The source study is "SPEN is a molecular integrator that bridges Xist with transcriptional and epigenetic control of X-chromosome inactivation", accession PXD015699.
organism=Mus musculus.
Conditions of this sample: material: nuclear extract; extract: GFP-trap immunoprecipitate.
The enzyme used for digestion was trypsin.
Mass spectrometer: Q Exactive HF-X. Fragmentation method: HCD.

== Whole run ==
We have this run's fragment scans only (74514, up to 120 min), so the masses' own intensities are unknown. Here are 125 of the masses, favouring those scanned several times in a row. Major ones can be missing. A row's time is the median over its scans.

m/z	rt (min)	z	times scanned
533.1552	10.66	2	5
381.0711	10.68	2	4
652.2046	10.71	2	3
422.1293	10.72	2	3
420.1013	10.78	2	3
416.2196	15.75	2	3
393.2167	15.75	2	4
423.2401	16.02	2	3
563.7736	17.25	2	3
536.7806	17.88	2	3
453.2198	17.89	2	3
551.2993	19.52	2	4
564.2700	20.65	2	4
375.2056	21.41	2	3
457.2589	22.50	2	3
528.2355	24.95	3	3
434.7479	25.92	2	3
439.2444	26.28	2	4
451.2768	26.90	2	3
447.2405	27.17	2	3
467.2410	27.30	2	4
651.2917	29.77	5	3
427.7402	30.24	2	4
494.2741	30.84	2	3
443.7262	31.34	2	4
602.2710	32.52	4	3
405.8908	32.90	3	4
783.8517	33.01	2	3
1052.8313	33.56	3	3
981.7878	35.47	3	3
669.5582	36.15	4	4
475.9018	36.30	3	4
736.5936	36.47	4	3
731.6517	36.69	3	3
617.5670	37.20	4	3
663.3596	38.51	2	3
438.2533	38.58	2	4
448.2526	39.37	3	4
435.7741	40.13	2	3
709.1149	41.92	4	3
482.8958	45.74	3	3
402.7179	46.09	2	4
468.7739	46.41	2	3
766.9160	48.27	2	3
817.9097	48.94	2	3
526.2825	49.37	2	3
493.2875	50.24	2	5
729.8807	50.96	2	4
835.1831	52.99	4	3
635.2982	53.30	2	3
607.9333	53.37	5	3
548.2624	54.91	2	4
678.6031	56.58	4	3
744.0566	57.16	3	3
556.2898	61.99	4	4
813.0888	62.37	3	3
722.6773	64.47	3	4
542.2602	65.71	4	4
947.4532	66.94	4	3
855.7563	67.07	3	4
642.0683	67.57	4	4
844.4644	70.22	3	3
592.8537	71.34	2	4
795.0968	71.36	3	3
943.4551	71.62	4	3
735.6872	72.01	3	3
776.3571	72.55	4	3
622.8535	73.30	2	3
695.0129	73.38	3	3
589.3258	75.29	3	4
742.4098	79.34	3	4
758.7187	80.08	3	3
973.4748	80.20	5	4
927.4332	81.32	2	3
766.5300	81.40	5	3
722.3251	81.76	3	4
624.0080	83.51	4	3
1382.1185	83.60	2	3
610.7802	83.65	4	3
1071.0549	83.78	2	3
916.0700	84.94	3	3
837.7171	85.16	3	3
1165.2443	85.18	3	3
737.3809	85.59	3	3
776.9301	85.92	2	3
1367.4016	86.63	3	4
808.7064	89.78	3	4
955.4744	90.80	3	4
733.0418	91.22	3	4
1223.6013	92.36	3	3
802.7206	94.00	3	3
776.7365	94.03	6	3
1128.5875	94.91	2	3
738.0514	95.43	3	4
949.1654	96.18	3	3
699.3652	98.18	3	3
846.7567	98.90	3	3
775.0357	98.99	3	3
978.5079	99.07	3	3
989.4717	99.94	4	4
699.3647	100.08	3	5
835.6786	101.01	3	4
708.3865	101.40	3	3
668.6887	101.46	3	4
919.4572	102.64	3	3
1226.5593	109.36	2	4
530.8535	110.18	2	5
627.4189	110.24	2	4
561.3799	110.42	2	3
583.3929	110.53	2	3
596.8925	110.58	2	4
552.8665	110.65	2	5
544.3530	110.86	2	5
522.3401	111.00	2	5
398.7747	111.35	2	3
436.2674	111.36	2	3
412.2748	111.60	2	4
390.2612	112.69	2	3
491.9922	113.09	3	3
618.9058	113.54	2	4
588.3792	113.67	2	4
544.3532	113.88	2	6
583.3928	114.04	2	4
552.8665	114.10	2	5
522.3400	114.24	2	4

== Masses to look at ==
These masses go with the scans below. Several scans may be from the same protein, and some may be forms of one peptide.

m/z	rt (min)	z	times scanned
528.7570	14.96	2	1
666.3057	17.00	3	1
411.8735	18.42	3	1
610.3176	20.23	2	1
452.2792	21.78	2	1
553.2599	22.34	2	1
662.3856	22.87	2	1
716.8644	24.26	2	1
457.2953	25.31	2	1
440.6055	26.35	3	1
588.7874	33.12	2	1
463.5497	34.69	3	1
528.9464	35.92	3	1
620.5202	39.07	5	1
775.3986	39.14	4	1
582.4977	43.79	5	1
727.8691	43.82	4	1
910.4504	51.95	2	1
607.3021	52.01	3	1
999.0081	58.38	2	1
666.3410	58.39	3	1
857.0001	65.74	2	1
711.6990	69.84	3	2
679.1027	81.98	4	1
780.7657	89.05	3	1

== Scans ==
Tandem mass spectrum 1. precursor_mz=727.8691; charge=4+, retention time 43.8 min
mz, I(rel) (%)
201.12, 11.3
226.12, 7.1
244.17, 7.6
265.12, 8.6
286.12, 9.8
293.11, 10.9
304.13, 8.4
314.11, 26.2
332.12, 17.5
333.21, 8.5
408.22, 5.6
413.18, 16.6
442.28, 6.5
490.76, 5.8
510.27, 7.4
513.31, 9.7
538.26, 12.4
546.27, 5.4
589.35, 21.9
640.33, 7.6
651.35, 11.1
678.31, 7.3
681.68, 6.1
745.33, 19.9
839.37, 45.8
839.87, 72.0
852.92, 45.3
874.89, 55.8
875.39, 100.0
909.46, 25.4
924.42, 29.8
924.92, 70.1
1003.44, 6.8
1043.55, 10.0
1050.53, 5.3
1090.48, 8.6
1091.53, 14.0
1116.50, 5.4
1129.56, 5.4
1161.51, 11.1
Matched peaks:
mz,ion
442.28,y(4)
589.35,y(5) +F
852.92,y(15)²⁺
909.46,y(16)²⁺ +L
681.68,y(18)³⁺ +PQ
1050.53,y(19)²⁺ +G
1129.56,y(21)²⁺ +SA
201.12,b(2) +SL
538.26,b(5) +EAH
651.35,b(6) +L
1091.53,b(11)
510.27,a(5)
226.12,internal AGP
Assignment: SLEAHLSAGPQLSNGHRPNTHDFPLGR (confidence 0.90)

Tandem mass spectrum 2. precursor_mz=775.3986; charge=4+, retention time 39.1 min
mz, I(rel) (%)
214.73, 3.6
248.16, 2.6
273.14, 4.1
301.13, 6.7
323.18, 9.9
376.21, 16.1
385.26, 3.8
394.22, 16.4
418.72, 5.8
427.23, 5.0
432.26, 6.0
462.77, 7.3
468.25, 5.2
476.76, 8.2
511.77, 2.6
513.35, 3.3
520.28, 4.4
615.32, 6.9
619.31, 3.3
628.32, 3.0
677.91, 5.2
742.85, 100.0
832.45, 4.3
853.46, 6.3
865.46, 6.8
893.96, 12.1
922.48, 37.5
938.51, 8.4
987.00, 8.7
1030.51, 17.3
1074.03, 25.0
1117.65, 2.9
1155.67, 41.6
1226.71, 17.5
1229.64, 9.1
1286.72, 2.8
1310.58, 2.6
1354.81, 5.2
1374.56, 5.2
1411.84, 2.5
Matched peaks:
mz,ion
385.26,y(3) +PLR
513.35,y(4) +K
865.46,y(16)²⁺
893.96,y(17)²⁺ +G
922.48,y(18)²⁺ +G
615.32,y(18)³⁺
987.00,y(19)²⁺ +E
1030.51,y(20)²⁺ +S
1074.03,y(21)²⁺ +S
853.46,b(7)
427.23,b(7)²⁺
476.76,b(8)²⁺ +V
520.28,b(9)²⁺ +S
628.32,b(11)²⁺ +SE
418.72,b(7)-NH3²⁺
468.25,b(8)-NH3²⁺
511.77,b(9)-NH3²⁺
619.31,b(11)-H2O²⁺
Assignment: RKPDLENVSSEGGGGTLDNLDKSSEKPLR (confidence 0.90)
Probable co-eluting peptide: HGKAPILIATDVASR, charge 2, m/z 774.95; its peaks: b(3) 323.18, b(4) 394.22, y(4) 432.26, y(8) 832.45, y(11) 1155.67, y(12) 1226.71, y(13) 1354.81

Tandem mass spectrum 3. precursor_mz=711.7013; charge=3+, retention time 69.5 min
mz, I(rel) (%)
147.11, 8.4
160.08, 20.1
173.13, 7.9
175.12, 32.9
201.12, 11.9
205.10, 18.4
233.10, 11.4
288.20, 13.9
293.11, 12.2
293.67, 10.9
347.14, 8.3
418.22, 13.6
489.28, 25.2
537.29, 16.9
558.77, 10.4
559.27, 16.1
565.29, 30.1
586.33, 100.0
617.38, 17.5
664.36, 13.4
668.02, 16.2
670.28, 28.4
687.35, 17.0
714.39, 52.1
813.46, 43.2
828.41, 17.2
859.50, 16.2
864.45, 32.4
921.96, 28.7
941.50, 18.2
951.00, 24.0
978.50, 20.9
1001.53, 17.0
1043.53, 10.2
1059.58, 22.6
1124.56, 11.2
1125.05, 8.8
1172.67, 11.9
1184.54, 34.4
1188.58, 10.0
Matched peaks:
mz,ion
175.12,y(1) +R
489.28,y(4) +NLS
617.38,y(5) +K
859.50,y(7) +IE
1059.58,y(9) +AE
1172.67,y(10) +I
951.00,y(17)²⁺
1001.53,y(18)²⁺ +T
668.02,y(18)³⁺
233.10,b(2) +MT
205.10,a(2)
Assignment: MTGEEGKEVIAEIEKNLSR (confidence 0.90)

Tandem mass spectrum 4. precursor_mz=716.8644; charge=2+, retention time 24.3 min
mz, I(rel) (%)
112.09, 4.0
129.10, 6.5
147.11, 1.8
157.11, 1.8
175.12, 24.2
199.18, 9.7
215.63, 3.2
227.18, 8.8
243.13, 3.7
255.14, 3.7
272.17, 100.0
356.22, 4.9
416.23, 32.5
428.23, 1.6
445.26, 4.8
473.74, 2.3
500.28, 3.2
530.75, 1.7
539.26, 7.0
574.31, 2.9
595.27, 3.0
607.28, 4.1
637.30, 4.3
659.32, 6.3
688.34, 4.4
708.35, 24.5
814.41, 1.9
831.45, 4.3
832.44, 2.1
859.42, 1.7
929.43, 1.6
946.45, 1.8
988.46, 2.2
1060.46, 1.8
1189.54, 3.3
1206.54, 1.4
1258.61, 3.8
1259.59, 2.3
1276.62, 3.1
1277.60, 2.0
Matched peaks:
mz,ion
175.12,y(1) +R
445.26,y(3) +NR
574.31,y(4) +E
831.45,y(6) +KE
416.23,y(6)²⁺
473.74,y(7)²⁺ +D
539.26,y(8)²⁺ +M
1206.54,y(9) +E
227.18,b(2) +IL
356.22,b(3) +E
859.42,b(7)
988.46,b(8) +E
1258.61,b(10) +NR
157.11,y(1)-H2O
428.23,y(3)-NH3
814.41,y(6)-NH3
929.43,y(7)-NH3
530.75,y(8)-NH3²⁺
1189.54,y(9)-NH3
595.27,y(9)-NH3²⁺
199.18,a(2)
708.35,p-NH3²⁺
243.13,internal LE
112.09,imm. R-NH3
Assignment: ILEMDKEENRR (confidence 0.99)

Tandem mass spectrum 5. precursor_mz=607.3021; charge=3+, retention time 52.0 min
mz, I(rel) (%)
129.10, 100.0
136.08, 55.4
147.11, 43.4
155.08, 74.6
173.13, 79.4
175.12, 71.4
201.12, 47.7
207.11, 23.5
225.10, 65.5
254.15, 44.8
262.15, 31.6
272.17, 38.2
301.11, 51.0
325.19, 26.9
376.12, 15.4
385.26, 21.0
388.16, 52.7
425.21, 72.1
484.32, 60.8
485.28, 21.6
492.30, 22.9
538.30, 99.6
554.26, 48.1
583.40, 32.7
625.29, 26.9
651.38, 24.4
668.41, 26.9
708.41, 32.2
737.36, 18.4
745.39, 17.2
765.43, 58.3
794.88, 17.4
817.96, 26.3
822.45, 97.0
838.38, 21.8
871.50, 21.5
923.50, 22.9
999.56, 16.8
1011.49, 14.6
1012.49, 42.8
Matched peaks:
mz,ion
175.12,y(1) +R
262.15,y(2) +S
425.21,y(3) +Y
538.30,y(4) +L
651.38,y(5) +L
708.41,y(6) +G
765.43,y(7) +G
822.45,y(8) +G
923.50,y(9) +T
301.11,b(4)
554.26,b(7) +PGV
625.29,b(8) +A
155.08,internal PG
254.15,internal PGV
325.19,internal PGVA
136.08,imm. Y
Assignment: AGGDPGVAASNTGGGLLYSR (confidence 0.99)
Probable co-eluting peptide: SHYFPGSLRQPVQGSAQVVIPR, charge 4, m/z 606.58; its peaks: b(2) 225.10, y(2) 272.17, y(3) 385.26, b(3) 388.16, y(4) 484.32, y(5) 583.40

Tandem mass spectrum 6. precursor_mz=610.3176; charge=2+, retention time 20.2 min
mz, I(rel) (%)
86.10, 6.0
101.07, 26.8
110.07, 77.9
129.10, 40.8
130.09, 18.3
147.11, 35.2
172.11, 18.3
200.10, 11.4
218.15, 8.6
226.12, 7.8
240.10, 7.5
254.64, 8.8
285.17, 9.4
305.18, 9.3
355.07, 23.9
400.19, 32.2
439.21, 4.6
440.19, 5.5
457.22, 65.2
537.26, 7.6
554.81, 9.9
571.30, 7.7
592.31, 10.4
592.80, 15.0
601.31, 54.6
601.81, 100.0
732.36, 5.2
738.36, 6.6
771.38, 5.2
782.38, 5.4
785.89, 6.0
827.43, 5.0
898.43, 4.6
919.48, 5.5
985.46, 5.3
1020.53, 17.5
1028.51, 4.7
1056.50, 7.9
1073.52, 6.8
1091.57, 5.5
Matched peaks:
mz,ion
147.11,y(1) +K
218.15,y(2) +A
305.18,y(3) +S
919.48,y(8)
1020.53,y(9) +T
1091.57,y(10) +A
200.10,b(2) +QA
1073.52,b(10)
537.26,b(10)²⁺
129.10,y(1)-H2O
130.09,y(1)-NH3
898.43,b(8)-NH3
985.46,b(9)-NH3
1056.50,b(10)-NH3
101.07,a(1)
172.11,a(2)
601.31,p-H2O²⁺
601.81,p-NH3²⁺
86.10,imm. L/I
Assignment: QATEDRLTSAK (confidence 0.99)

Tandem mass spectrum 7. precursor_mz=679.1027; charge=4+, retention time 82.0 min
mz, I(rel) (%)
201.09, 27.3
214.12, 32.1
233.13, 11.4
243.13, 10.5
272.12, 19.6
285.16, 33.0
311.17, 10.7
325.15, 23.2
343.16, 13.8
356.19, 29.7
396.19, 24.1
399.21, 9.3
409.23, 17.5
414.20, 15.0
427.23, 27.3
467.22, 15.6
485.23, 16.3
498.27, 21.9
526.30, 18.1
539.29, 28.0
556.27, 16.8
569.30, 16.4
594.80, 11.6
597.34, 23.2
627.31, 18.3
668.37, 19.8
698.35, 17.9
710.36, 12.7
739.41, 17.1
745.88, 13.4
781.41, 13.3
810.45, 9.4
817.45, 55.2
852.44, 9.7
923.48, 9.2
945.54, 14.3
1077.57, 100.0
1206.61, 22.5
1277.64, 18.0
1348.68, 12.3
Matched peaks:
mz,ion
817.45,y(8)
409.23,y(8)²⁺
1077.57,y(10) +PY
539.29,y(10)²⁺
1206.61,y(11) +E
1277.64,y(12) +A
1348.68,y(13) +A
710.36,y(14)²⁺ +A
745.88,y(15)²⁺ +A
781.41,y(16)²⁺ +A
852.44,y(18)²⁺ +AA
923.48,y(20)²⁺ +AA
201.09,b(2) +EA
272.12,b(3) +A
343.16,b(4) +A
414.20,b(5) +A
485.23,b(6) +A
556.27,b(7) +A
627.31,b(8) +A
698.35,b(9) +A
594.80,y(11)-H2O²⁺
325.15,b(4)-H2O
396.19,b(5)-H2O
467.22,b(6)-H2O
214.12,internal AAA
285.16,internal AAAA
Assignment: EAAAAAAAAVAAAAAAAAAAEPYPASGTTKR (confidence 0.99)

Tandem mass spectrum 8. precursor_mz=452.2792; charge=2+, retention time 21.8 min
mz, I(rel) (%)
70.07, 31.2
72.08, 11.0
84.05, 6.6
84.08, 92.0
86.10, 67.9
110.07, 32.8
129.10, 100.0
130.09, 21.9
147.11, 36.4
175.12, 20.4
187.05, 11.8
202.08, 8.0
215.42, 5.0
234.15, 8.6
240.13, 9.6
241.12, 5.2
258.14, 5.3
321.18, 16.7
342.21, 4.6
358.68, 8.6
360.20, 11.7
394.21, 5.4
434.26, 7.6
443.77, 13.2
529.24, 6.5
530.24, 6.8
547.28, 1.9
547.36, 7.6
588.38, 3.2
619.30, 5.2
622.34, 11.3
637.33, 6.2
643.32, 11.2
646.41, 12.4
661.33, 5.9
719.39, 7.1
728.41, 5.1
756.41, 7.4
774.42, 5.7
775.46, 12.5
Matched peaks:
mz,ion
147.11,y(1) +K
234.15,y(2) +S
321.18,y(3) +S
434.26,y(4) +I
646.41,y(6) +VL
775.46,y(7) +E
258.14,b(2) +KE
129.10,y(1)-H2O
130.09,y(1)-NH3
240.13,b(2)-H2O
241.12,b(2)-NH3
443.77,p-NH3²⁺
72.08,imm. V
84.05,imm. E-H2O
84.08,imm. K-NH3
86.10,imm. L/I
Assignment: KEVLISSK (confidence 0.99)

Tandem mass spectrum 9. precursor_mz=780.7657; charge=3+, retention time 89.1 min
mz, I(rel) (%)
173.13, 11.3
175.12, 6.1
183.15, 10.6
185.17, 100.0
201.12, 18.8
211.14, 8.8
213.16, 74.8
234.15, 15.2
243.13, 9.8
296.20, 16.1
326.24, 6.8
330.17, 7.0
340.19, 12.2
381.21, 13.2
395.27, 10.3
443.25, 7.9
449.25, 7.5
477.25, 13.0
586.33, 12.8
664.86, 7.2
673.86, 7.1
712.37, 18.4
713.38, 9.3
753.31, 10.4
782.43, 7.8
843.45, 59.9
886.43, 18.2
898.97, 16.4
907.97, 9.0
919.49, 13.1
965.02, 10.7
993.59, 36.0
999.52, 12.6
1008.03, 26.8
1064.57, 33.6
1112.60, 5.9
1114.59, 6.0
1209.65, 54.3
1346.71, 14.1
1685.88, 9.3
Matched peaks:
mz,ion
234.15,y(2) +SK
381.21,y(3) +F
712.37,y(6) +PSF
886.43,y(8) +SS
999.52,y(9) +I
1112.60,y(10) +L
1209.65,y(11) +P
1346.71,y(12) +H
673.86,y(12)²⁺
1685.88,y(15) +PLE
843.45,y(15)²⁺
907.97,y(16)²⁺ +E
1008.03,y(18)²⁺ +SL
1064.57,y(19)²⁺ +L
213.16,b(2) +IV
326.24,b(3) +L
664.86,y(12)-H2O²⁺
898.97,y(16)-H2O²⁺
395.27,b(4)-H2O
185.17,a(2)
173.13,internal LS-CO
183.15,internal PL-CO
201.12,internal LS
211.14,internal PL
243.13,internal LE
330.17,internal SLE
340.19,internal LEP
443.25,internal LSLE
477.25,internal PLEH
Assignment: IVLSLEPLEHPLISSPSFFSK (confidence 0.99)

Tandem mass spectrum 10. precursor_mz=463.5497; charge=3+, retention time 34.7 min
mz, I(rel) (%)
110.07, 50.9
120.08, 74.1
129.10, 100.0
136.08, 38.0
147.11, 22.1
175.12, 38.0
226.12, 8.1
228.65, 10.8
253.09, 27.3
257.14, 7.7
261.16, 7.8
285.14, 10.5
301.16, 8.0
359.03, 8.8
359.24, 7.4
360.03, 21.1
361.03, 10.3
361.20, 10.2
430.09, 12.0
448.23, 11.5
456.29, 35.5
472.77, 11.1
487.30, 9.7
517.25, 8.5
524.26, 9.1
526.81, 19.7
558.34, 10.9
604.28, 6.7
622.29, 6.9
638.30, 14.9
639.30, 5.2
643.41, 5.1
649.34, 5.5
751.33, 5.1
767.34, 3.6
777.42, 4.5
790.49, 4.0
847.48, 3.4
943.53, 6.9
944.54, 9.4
Matched peaks:
mz,ion
175.12,y(1) +R
361.20,y(2) +W
524.26,y(3) +Y
638.30,y(4) +N
767.34,y(5) +E
301.16,b(3) +RGS
448.23,b(4) +F
622.29,b(6) +SS
751.33,b(7) +E
517.25,b(5)-H2O
604.28,b(6)-H2O
120.08,imm. F
136.08,imm. Y
Assignment: RGSFSSENYWR (confidence 0.99)

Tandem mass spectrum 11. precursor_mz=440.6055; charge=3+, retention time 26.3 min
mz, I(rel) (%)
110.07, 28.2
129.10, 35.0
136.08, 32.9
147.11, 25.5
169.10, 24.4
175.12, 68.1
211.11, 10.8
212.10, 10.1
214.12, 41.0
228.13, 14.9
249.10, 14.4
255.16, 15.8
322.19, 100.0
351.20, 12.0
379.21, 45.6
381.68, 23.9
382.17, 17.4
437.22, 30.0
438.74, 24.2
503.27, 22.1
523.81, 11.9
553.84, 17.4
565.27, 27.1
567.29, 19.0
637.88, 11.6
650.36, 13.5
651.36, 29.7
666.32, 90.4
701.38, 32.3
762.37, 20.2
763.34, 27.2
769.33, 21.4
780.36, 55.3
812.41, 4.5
Matched peaks: none made
Assignment: no confident match

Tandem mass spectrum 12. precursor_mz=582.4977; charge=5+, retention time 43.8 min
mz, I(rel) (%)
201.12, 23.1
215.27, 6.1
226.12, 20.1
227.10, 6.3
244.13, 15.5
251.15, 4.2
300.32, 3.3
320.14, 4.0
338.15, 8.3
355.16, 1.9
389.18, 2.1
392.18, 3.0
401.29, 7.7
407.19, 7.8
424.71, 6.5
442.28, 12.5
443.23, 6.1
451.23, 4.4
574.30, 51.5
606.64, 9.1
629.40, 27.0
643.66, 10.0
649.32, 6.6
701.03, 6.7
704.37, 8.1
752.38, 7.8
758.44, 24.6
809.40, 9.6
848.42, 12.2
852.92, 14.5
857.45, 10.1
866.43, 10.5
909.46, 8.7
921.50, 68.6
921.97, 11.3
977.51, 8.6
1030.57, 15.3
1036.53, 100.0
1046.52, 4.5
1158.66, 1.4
Same neutral mass as scan 1, at another charge and at about the same time. The peaks in common include that scan's b(2), y(4), y(15)²⁺ and y(16)²⁺.
Matched peaks:
mz,ion
442.28,y(4)
704.37,y(6) +DF
752.38,y(13)²⁺
852.92,y(15)²⁺ +SN
909.46,y(16)²⁺ +L
606.64,y(16)³⁺
201.12,b(2) +SL
866.43,b(9)
848.42,b(9)-H2O
424.71,b(9)-H2O²⁺
226.12,internal AGP
320.14,internal EAH-H2O
338.15,internal EAH
443.23,internal QLSN
451.23,internal LEAH
Assignment: SLEAHLSAGPQLSNGHRPNTHDFPLGR (confidence 0.90)
Probable co-eluting peptide: KDYEVELLR, charge 2, m/z 582.82; its peaks: b(2) 244.13, y(3) 401.29, b(3) 407.19, y(5) 629.40, y(6) 758.44, y(7) 921.50, y(8) 1036.53

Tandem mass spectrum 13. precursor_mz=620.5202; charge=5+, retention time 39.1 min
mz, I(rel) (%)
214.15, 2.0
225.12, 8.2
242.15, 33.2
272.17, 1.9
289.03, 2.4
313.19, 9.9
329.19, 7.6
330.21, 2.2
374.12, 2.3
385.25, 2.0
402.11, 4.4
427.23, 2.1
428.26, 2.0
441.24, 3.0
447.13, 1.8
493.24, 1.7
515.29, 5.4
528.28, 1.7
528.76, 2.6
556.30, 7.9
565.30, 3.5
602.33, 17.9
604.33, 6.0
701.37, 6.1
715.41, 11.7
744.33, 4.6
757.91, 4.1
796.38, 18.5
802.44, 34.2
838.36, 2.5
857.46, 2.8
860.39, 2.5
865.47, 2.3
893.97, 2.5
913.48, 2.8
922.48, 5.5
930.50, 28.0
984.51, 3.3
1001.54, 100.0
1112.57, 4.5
Same neutral mass as scan 2, at another charge and at about the same time. The peaks in common include scan 2's b(7)²⁺, y(3), y(16)²⁺, y(17)²⁺ and y(18)²⁺.
Matched peaks:
mz,ion
385.25,y(3) +PLR
701.37,y(12)²⁺
757.91,y(13)²⁺ +L
865.47,y(16)²⁺ +GGT
893.97,y(17)²⁺ +G
922.48,y(18)²⁺ +G
427.23,b(7)²⁺
313.19,y(5)-NH3²⁺
913.48,y(18)-H2O²⁺
Assignment: RKPDLENVSSEGGGGTLDNLDKSSEKPLR (confidence 0.90)

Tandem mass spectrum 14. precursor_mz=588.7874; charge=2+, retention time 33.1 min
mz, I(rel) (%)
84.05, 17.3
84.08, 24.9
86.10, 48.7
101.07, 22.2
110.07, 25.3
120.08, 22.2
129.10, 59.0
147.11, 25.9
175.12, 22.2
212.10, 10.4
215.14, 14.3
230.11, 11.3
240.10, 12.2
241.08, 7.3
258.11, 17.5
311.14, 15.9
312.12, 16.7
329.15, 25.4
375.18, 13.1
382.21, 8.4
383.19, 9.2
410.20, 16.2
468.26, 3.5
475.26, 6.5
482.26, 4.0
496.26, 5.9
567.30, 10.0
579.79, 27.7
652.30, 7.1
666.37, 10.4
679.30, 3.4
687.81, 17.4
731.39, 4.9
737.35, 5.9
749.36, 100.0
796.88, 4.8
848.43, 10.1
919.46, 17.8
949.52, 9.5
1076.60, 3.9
Matched peaks:
mz,ion
175.12,y(1) +R
652.30,y(6)
749.36,y(7) +P
375.18,y(7)²⁺
848.43,y(8) +V
919.46,y(9) +A
258.11,b(2) +QE
329.15,b(3) +A
240.10,b(2)-H2O
241.08,b(2)-NH3
311.14,b(3)-H2O
312.12,b(3)-NH3
410.20,b(4)-H2O
101.07,a(1)
230.11,a(2)
579.79,p-H2O²⁺
84.05,imm. E-H2O
Assignment: QEAVPSCTVSR (confidence 0.99)

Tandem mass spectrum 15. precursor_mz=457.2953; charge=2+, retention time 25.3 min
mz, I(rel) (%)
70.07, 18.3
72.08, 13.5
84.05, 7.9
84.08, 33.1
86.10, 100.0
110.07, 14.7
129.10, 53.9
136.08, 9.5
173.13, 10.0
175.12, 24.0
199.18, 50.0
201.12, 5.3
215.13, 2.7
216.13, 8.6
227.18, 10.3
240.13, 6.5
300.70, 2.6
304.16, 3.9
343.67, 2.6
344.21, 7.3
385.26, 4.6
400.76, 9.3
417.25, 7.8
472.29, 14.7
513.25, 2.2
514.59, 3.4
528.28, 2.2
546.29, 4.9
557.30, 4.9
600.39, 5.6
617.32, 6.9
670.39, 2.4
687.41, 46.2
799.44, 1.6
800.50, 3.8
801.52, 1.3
Matched peaks:
mz,ion
175.12,y(1) +R
385.26,y(3) +PL
472.29,y(4) +S
600.39,y(5) +K
300.70,y(5)²⁺
687.41,y(6) +S
344.21,y(6)²⁺
800.50,y(7) +I
400.76,y(7)²⁺
227.18,b(2) +II
670.39,y(6)-NH3
199.18,a(2)
173.13,internal IS-CO
201.12,internal IS
216.13,internal SK
70.07,imm. P
84.08,imm. K-NH3
86.10,imm. L/I
Assignment: IISKSPLR (confidence 0.99)

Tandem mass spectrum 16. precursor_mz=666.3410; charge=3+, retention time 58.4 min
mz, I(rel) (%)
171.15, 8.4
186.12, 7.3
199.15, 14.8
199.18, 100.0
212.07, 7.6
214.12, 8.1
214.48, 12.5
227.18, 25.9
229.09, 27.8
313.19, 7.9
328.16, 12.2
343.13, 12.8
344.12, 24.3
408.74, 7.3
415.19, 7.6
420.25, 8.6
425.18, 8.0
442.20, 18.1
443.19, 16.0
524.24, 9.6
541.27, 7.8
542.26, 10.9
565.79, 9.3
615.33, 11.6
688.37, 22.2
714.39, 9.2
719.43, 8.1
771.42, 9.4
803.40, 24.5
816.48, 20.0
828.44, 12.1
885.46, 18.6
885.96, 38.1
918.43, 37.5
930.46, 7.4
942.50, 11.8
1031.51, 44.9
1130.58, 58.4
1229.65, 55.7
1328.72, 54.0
Matched peaks:
mz,ion
420.25,y(4)
719.43,y(7) +SVI
816.48,y(8) +P
408.74,y(8)²⁺
Assignment: ASLTTPGSEYSSPSVISVSK (confidence 0.60)

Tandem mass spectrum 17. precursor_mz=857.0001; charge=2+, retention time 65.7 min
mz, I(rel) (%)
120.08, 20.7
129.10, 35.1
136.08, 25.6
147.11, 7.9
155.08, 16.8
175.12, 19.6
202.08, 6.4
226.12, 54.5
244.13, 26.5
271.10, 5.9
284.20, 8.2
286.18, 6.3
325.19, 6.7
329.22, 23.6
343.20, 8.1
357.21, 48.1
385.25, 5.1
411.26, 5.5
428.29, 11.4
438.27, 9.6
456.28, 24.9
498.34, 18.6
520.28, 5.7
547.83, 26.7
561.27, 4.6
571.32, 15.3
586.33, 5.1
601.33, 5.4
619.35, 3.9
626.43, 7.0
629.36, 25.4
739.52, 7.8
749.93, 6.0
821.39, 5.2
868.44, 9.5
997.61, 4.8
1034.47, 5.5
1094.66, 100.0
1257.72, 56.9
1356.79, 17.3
Matched peaks:
mz,ion
175.12,y(1) +R
498.34,y(4) +PIL
626.43,y(5) +K
739.52,y(6) +L
997.61,y(8) +EE
1094.66,y(9) +P
547.83,y(9)²⁺
1257.72,y(10) +Y
629.36,y(10)²⁺
1356.79,y(11) +V
244.13,b(3) +ATA
357.21,b(4) +L
456.28,b(5) +V
619.35,b(6) +Y
155.08,b(2)-H2O
226.12,b(3)-H2O
438.27,b(5)-H2O
601.33,b(6)-H2O
329.22,a(4)
428.29,a(5)
284.20,internal ALV
286.18,internal TAL
385.25,internal TALV
136.08,imm. Y
Assignment: ATALVYPEELKPILR (confidence 0.99)

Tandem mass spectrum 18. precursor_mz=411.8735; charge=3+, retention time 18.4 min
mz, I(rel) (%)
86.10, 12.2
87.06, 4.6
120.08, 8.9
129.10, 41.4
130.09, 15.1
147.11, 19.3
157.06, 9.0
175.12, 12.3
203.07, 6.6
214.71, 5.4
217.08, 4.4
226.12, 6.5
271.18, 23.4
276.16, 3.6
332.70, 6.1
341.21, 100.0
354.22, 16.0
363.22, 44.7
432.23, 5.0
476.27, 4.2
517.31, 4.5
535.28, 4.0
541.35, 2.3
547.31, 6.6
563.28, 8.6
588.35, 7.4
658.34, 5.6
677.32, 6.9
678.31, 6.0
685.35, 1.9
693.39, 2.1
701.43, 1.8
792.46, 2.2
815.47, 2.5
Matched peaks:
mz,ion
147.11,y(1) +K
517.31,y(5)
588.35,y(6) +A
701.43,y(7) +L
815.47,y(8) +N
203.07,b(2) +SD
129.10,y(1)-H2O
130.09,y(1)-NH3
86.10,imm. L/I
87.06,imm. N
Assignment: SDSENLANAGKK (confidence 0.99)

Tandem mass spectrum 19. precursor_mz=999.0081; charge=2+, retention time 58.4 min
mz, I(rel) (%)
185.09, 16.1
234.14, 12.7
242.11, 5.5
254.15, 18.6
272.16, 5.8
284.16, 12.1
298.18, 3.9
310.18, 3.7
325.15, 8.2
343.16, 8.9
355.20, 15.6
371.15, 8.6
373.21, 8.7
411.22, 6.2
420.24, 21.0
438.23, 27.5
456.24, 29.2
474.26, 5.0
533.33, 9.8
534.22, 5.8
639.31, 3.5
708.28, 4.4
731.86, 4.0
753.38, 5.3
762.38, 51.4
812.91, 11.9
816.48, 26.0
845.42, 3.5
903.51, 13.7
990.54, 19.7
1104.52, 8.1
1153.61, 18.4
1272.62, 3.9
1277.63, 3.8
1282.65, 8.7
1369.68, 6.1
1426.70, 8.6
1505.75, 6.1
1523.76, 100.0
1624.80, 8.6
Matched peaks:
mz,ion
234.14,y(2) +SK
420.24,y(4) +SV
533.33,y(5) +I
816.48,y(8) +PSV
903.51,y(9) +S
990.54,y(10) +S
1153.61,y(11) +Y
1282.65,y(12) +E
1369.68,y(13) +S
1426.70,y(14) +G
1523.76,y(15) +P
762.38,y(15)²⁺
1624.80,y(16) +T
812.91,y(16)²⁺
272.16,b(3) +ASL
373.21,b(4) +T
474.26,b(5) +T
1505.75,y(15)-H2O
753.38,y(15)-H2O²⁺
254.15,b(3)-H2O
355.20,b(4)-H2O
456.24,b(5)-H2O
185.09,internal SP
242.11,internal PGS
284.16,internal PSV
343.16,internal TPGS
371.15,internal PGSE
534.22,internal PGSEY
Assignment: ASLTTPGSEYSSPSVISVSK (confidence 0.99)

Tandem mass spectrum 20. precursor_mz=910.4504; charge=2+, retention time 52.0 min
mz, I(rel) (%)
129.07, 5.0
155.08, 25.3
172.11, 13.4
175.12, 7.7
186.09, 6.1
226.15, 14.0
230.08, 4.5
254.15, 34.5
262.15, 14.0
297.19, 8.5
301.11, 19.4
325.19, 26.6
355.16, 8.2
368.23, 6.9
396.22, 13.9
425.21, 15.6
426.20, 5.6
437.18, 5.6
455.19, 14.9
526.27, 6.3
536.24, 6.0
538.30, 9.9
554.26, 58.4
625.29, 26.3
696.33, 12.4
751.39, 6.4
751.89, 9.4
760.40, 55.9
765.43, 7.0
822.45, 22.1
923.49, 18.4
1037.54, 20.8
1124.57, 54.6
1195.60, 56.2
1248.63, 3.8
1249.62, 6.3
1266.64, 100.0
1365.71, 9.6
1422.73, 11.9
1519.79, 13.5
The same neutral mass as scan 5, in a different charge state and at about the same time. The peaks in common include scan 5's b(8), y(1), y(2), y(3), y(4), y(7), y(8) and y(9).
Matched peaks:
mz,ion
175.12,y(1) +R
262.15,y(2) +S
425.21,y(3) +Y
538.30,y(4) +L
765.43,y(7) +GGL
822.45,y(8) +G
923.49,y(9) +T
1037.54,y(10) +N
1124.57,y(11) +S
1195.60,y(12) +A
1266.64,y(13) +A
1365.71,y(14) +V
1422.73,y(15) +G
1519.79,y(16) +P
760.40,y(16)²⁺
129.07,b(2) +AG
186.09,b(3) +G
301.11,b(4) +D
455.19,b(6) +PG
554.26,b(7) +V
625.29,b(8) +A
696.33,b(9) +A
1248.63,y(13)-H2O
1249.62,y(13)-NH3
751.39,y(16)-H2O²⁺
751.89,y(16)-NH3²⁺
437.18,b(6)-H2O
536.24,b(7)-H2O
526.27,a(7)
155.08,internal PG
230.08,internal GGD
254.15,internal PGV
325.19,internal PGVA
396.22,internal PGVAA
Assignment: AGGDPGVAASNTGGGLLYSR (confidence 0.99)

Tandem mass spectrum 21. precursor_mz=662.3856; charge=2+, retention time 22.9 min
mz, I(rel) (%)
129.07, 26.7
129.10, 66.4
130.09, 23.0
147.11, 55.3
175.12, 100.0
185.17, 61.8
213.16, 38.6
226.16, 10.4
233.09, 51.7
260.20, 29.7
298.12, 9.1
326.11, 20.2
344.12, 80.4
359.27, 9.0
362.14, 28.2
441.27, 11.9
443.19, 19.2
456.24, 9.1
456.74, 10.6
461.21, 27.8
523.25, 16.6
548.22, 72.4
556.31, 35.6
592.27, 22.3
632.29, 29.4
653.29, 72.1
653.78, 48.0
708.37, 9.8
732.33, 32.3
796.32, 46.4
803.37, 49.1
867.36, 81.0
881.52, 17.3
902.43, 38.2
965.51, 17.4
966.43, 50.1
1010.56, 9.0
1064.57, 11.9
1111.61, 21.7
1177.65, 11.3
Matched peaks:
mz,ion
147.11,y(1) +K
260.20,y(2) +L
359.27,y(3) +V
881.52,y(7)
441.27,y(7)²⁺
1010.56,y(8) +E
1111.61,y(9) +T
556.31,y(9)²⁺
213.16,b(2) +VL
708.37,b(6)
965.51,b(8) +KE
1064.57,b(9) +V
1177.65,b(10) +L
129.10,y(1)-H2O
130.09,y(1)-NH3
185.17,a(2)
Assignment: VLTEHQKEVLK (confidence 0.99)

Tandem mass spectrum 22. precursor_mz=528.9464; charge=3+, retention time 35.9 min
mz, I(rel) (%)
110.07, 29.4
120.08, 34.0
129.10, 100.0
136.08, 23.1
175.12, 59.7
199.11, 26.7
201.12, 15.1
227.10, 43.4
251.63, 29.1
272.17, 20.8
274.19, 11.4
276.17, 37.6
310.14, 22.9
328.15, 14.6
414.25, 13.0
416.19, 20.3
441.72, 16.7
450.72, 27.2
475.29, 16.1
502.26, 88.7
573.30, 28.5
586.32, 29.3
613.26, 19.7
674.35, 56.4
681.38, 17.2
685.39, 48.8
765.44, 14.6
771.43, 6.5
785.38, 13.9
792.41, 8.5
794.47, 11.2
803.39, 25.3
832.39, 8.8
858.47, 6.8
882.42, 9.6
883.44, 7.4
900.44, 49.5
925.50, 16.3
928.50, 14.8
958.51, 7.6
Matched peaks:
mz,ion
175.12,y(1) +R
276.17,y(2) +T
502.26,y(4) +PE
251.63,y(4)²⁺
573.30,y(5) +A
674.35,y(6) +T
803.39,y(7) +E
900.44,y(8) +P
450.72,y(8)²⁺
586.32,b(5)
685.39,b(6) +V
785.38,y(7)-H2O
441.72,y(8)-H2O²⁺
328.15,b(3)-NH3
199.11,internal PE-CO
227.10,internal PE
Assignment: KTDLQVPETAPETR (confidence 0.99)

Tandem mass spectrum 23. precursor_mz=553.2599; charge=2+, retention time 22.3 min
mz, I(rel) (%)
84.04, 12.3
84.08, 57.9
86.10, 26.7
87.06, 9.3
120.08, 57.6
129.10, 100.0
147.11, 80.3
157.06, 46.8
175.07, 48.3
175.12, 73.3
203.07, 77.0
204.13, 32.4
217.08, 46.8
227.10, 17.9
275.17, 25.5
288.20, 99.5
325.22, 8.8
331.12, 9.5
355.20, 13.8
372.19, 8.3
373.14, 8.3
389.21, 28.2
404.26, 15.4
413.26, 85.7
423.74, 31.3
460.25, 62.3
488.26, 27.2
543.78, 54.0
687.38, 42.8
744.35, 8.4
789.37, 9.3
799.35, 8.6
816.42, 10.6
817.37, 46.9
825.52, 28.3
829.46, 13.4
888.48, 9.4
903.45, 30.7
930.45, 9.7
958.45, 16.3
Relative to scan 18, the neutral mass is about 128.09 Da lighter. Shared peaks include that scan's b(2) and y(1). Shifted by that mass: scan 18's y(5) to 389.21 (y(4) here), y(6) to 460.25 (y(5) here), y(8) to 687.38 (y(7) here).
Matched peaks:
mz,ion
147.11,y(1) +K
204.13,y(2) +G
275.17,y(3) +A
389.21,y(4) +N
460.25,y(5) +A
687.38,y(7) +NL
816.42,y(8) +E
903.45,y(9) +S
203.07,b(2) +SD
129.10,y(1)-H2O
372.19,y(4)-NH3
175.07,a(2)
331.12,internal SEN
84.04,imm. E-H2O
84.08,imm. K-NH3
86.10,imm. L/I
87.06,imm. N
Assignment: SDSENLANAGK (confidence 0.99)

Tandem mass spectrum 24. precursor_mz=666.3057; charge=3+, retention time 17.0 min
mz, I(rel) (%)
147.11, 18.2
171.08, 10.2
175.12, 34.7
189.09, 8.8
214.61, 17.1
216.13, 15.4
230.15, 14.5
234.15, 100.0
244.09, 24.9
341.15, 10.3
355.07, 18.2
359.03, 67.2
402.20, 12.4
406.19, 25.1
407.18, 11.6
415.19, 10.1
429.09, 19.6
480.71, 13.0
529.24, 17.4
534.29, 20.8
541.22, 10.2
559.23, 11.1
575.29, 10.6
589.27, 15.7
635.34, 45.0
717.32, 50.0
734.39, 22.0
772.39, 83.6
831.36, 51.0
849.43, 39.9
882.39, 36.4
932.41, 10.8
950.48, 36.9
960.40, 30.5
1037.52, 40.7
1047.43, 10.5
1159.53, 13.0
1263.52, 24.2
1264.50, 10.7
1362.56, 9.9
Matched peaks:
mz,ion
147.11,y(1) +K
234.15,y(2) +S
406.19,y(4) +GD
534.29,y(5) +K
635.34,y(6) +T
849.43,y(8) +DV
950.48,y(9) +T
1037.52,y(10) +S
415.19,b(3) +REE
529.24,b(4) +N
717.32,b(6) +TS
831.36,b(7) +N
960.40,b(8) +E
480.71,b(8)²⁺
1047.43,b(9) +S
1263.52,b(11) +TD
1362.56,b(12) +V
882.39,b(16)²⁺
216.13,y(2)-H2O
407.18,b(7)-H2O²⁺
932.41,a(8)
171.08,internal TS-H2O
189.09,internal TS
230.15,internal TK
244.09,internal EN
402.20,internal TKGD
Assignment: REENTSNESTDVTKGDSK (confidence 0.99)

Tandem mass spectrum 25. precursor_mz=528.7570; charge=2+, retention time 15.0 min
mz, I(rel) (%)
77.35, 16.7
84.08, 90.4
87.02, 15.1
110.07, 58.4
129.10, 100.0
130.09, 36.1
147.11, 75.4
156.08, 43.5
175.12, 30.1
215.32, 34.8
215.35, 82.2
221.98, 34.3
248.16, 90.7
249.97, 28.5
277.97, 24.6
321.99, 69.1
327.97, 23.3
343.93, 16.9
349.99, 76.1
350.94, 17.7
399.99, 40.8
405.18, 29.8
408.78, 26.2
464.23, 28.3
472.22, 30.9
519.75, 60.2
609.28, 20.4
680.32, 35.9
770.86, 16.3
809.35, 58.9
Matched peaks:
mz,ion
147.11,y(1) +K
248.16,y(2) +T
464.23,y(8)²⁺
472.22,b(4)
609.28,b(5) +H
680.32,b(6) +A
809.35,b(7) +E
405.18,b(7)²⁺
129.10,y(1)-H2O
130.09,y(1)-NH3
519.75,p-H2O²⁺
84.08,imm. K-NH3
110.07,imm. H
Assignment: EARDHAETK (confidence 0.99)

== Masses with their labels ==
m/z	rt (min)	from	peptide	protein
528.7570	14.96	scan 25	EARDHAETK	Rif1
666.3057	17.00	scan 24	REENTSNESTDVTKGDSK	Ep300
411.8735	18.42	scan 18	SDSENLANAGKK	Rif1
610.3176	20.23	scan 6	QATEDRLTSAK	Ep300
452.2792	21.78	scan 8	KEVLISSK	Rif1
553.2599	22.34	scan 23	SDSENLANAGK	Rif1
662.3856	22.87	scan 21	VLTEHQKEVLK	Rif1
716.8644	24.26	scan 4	ILEMDKEENRR	Alkbh5
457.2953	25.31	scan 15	IISKSPLR	Rif1
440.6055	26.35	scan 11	unknown	-
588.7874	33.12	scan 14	QEAVPSCTVSR	Klf4
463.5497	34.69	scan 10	RGSFSSENYWR	Alkbh5
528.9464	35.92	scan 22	KTDLQVPETAPETR	Rif1
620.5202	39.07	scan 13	RKPDLENVSSEGGGGTLDNLDKSSEKPLR	Rif1
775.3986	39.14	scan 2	RKPDLENVSSEGGGGTLDNLDKSSEKPLR	Rif1
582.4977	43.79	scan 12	SLEAHLSAGPQLSNGHRPNTHDFPLGR	Klf4
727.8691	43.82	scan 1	SLEAHLSAGPQLSNGHRPNTHDFPLGR	Klf4
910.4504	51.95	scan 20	AGGDPGVAASNTGGGLLYSR	Klf4
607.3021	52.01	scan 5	AGGDPGVAASNTGGGLLYSR	Klf4
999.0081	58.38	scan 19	ASLTTPGSEYSSPSVISVSK	Klf4
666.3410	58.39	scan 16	ASLTTPGSEYSSPSVISVSK (uncertain)	Klf4, if the peptide is right
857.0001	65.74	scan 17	ATALVYPEELKPILR	Rif1
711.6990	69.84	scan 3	MTGEEGKEVIAEIEKNLSR	Rif1
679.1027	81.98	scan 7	EAAAAAAAAVAAAAAAAAAAEPYPASGTTKR	Alkbh5
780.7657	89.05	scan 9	IVLSLEPLEHPLISSPSFFSK	Rif1

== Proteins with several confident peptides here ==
- Scans 1, 5, 12, 14, 19 and 20: 4 peptides of Krueppel-like factor 4 (Klf4, Q60793). These scans cover residues 153-172, 230-249 and 276-313 of its 483 residues. Scan 16 may belong here too.
- Scans 2, 3, 8, 9, 13, 15, 17, 18, 21, 22, 23 and 25: 11 peptides of Telomere-associated protein RIF1 (Rif1, Q6PR54). These scans cover residues 37-55, 449-469, 939-953, 1060-1070, 1170-1177, 1270-1281, 1435-1442, 1489-1517 and 1738-1760 of its 2419 residues.
- Scans 4, 7 and 10: 3 peptides of RNA demethylase ALKBH5 (Alkbh5, Q3TSG4). These scans cover residues 29-59, 340-350 and 360-370 of its 395 residues.
- Scans 6 and 24: 2 peptides of Histone acetyltransferase p300 (Ep300, B2RWS6). These scans cover residues 1488-1498 and 1528-1545 of its 2412 residues.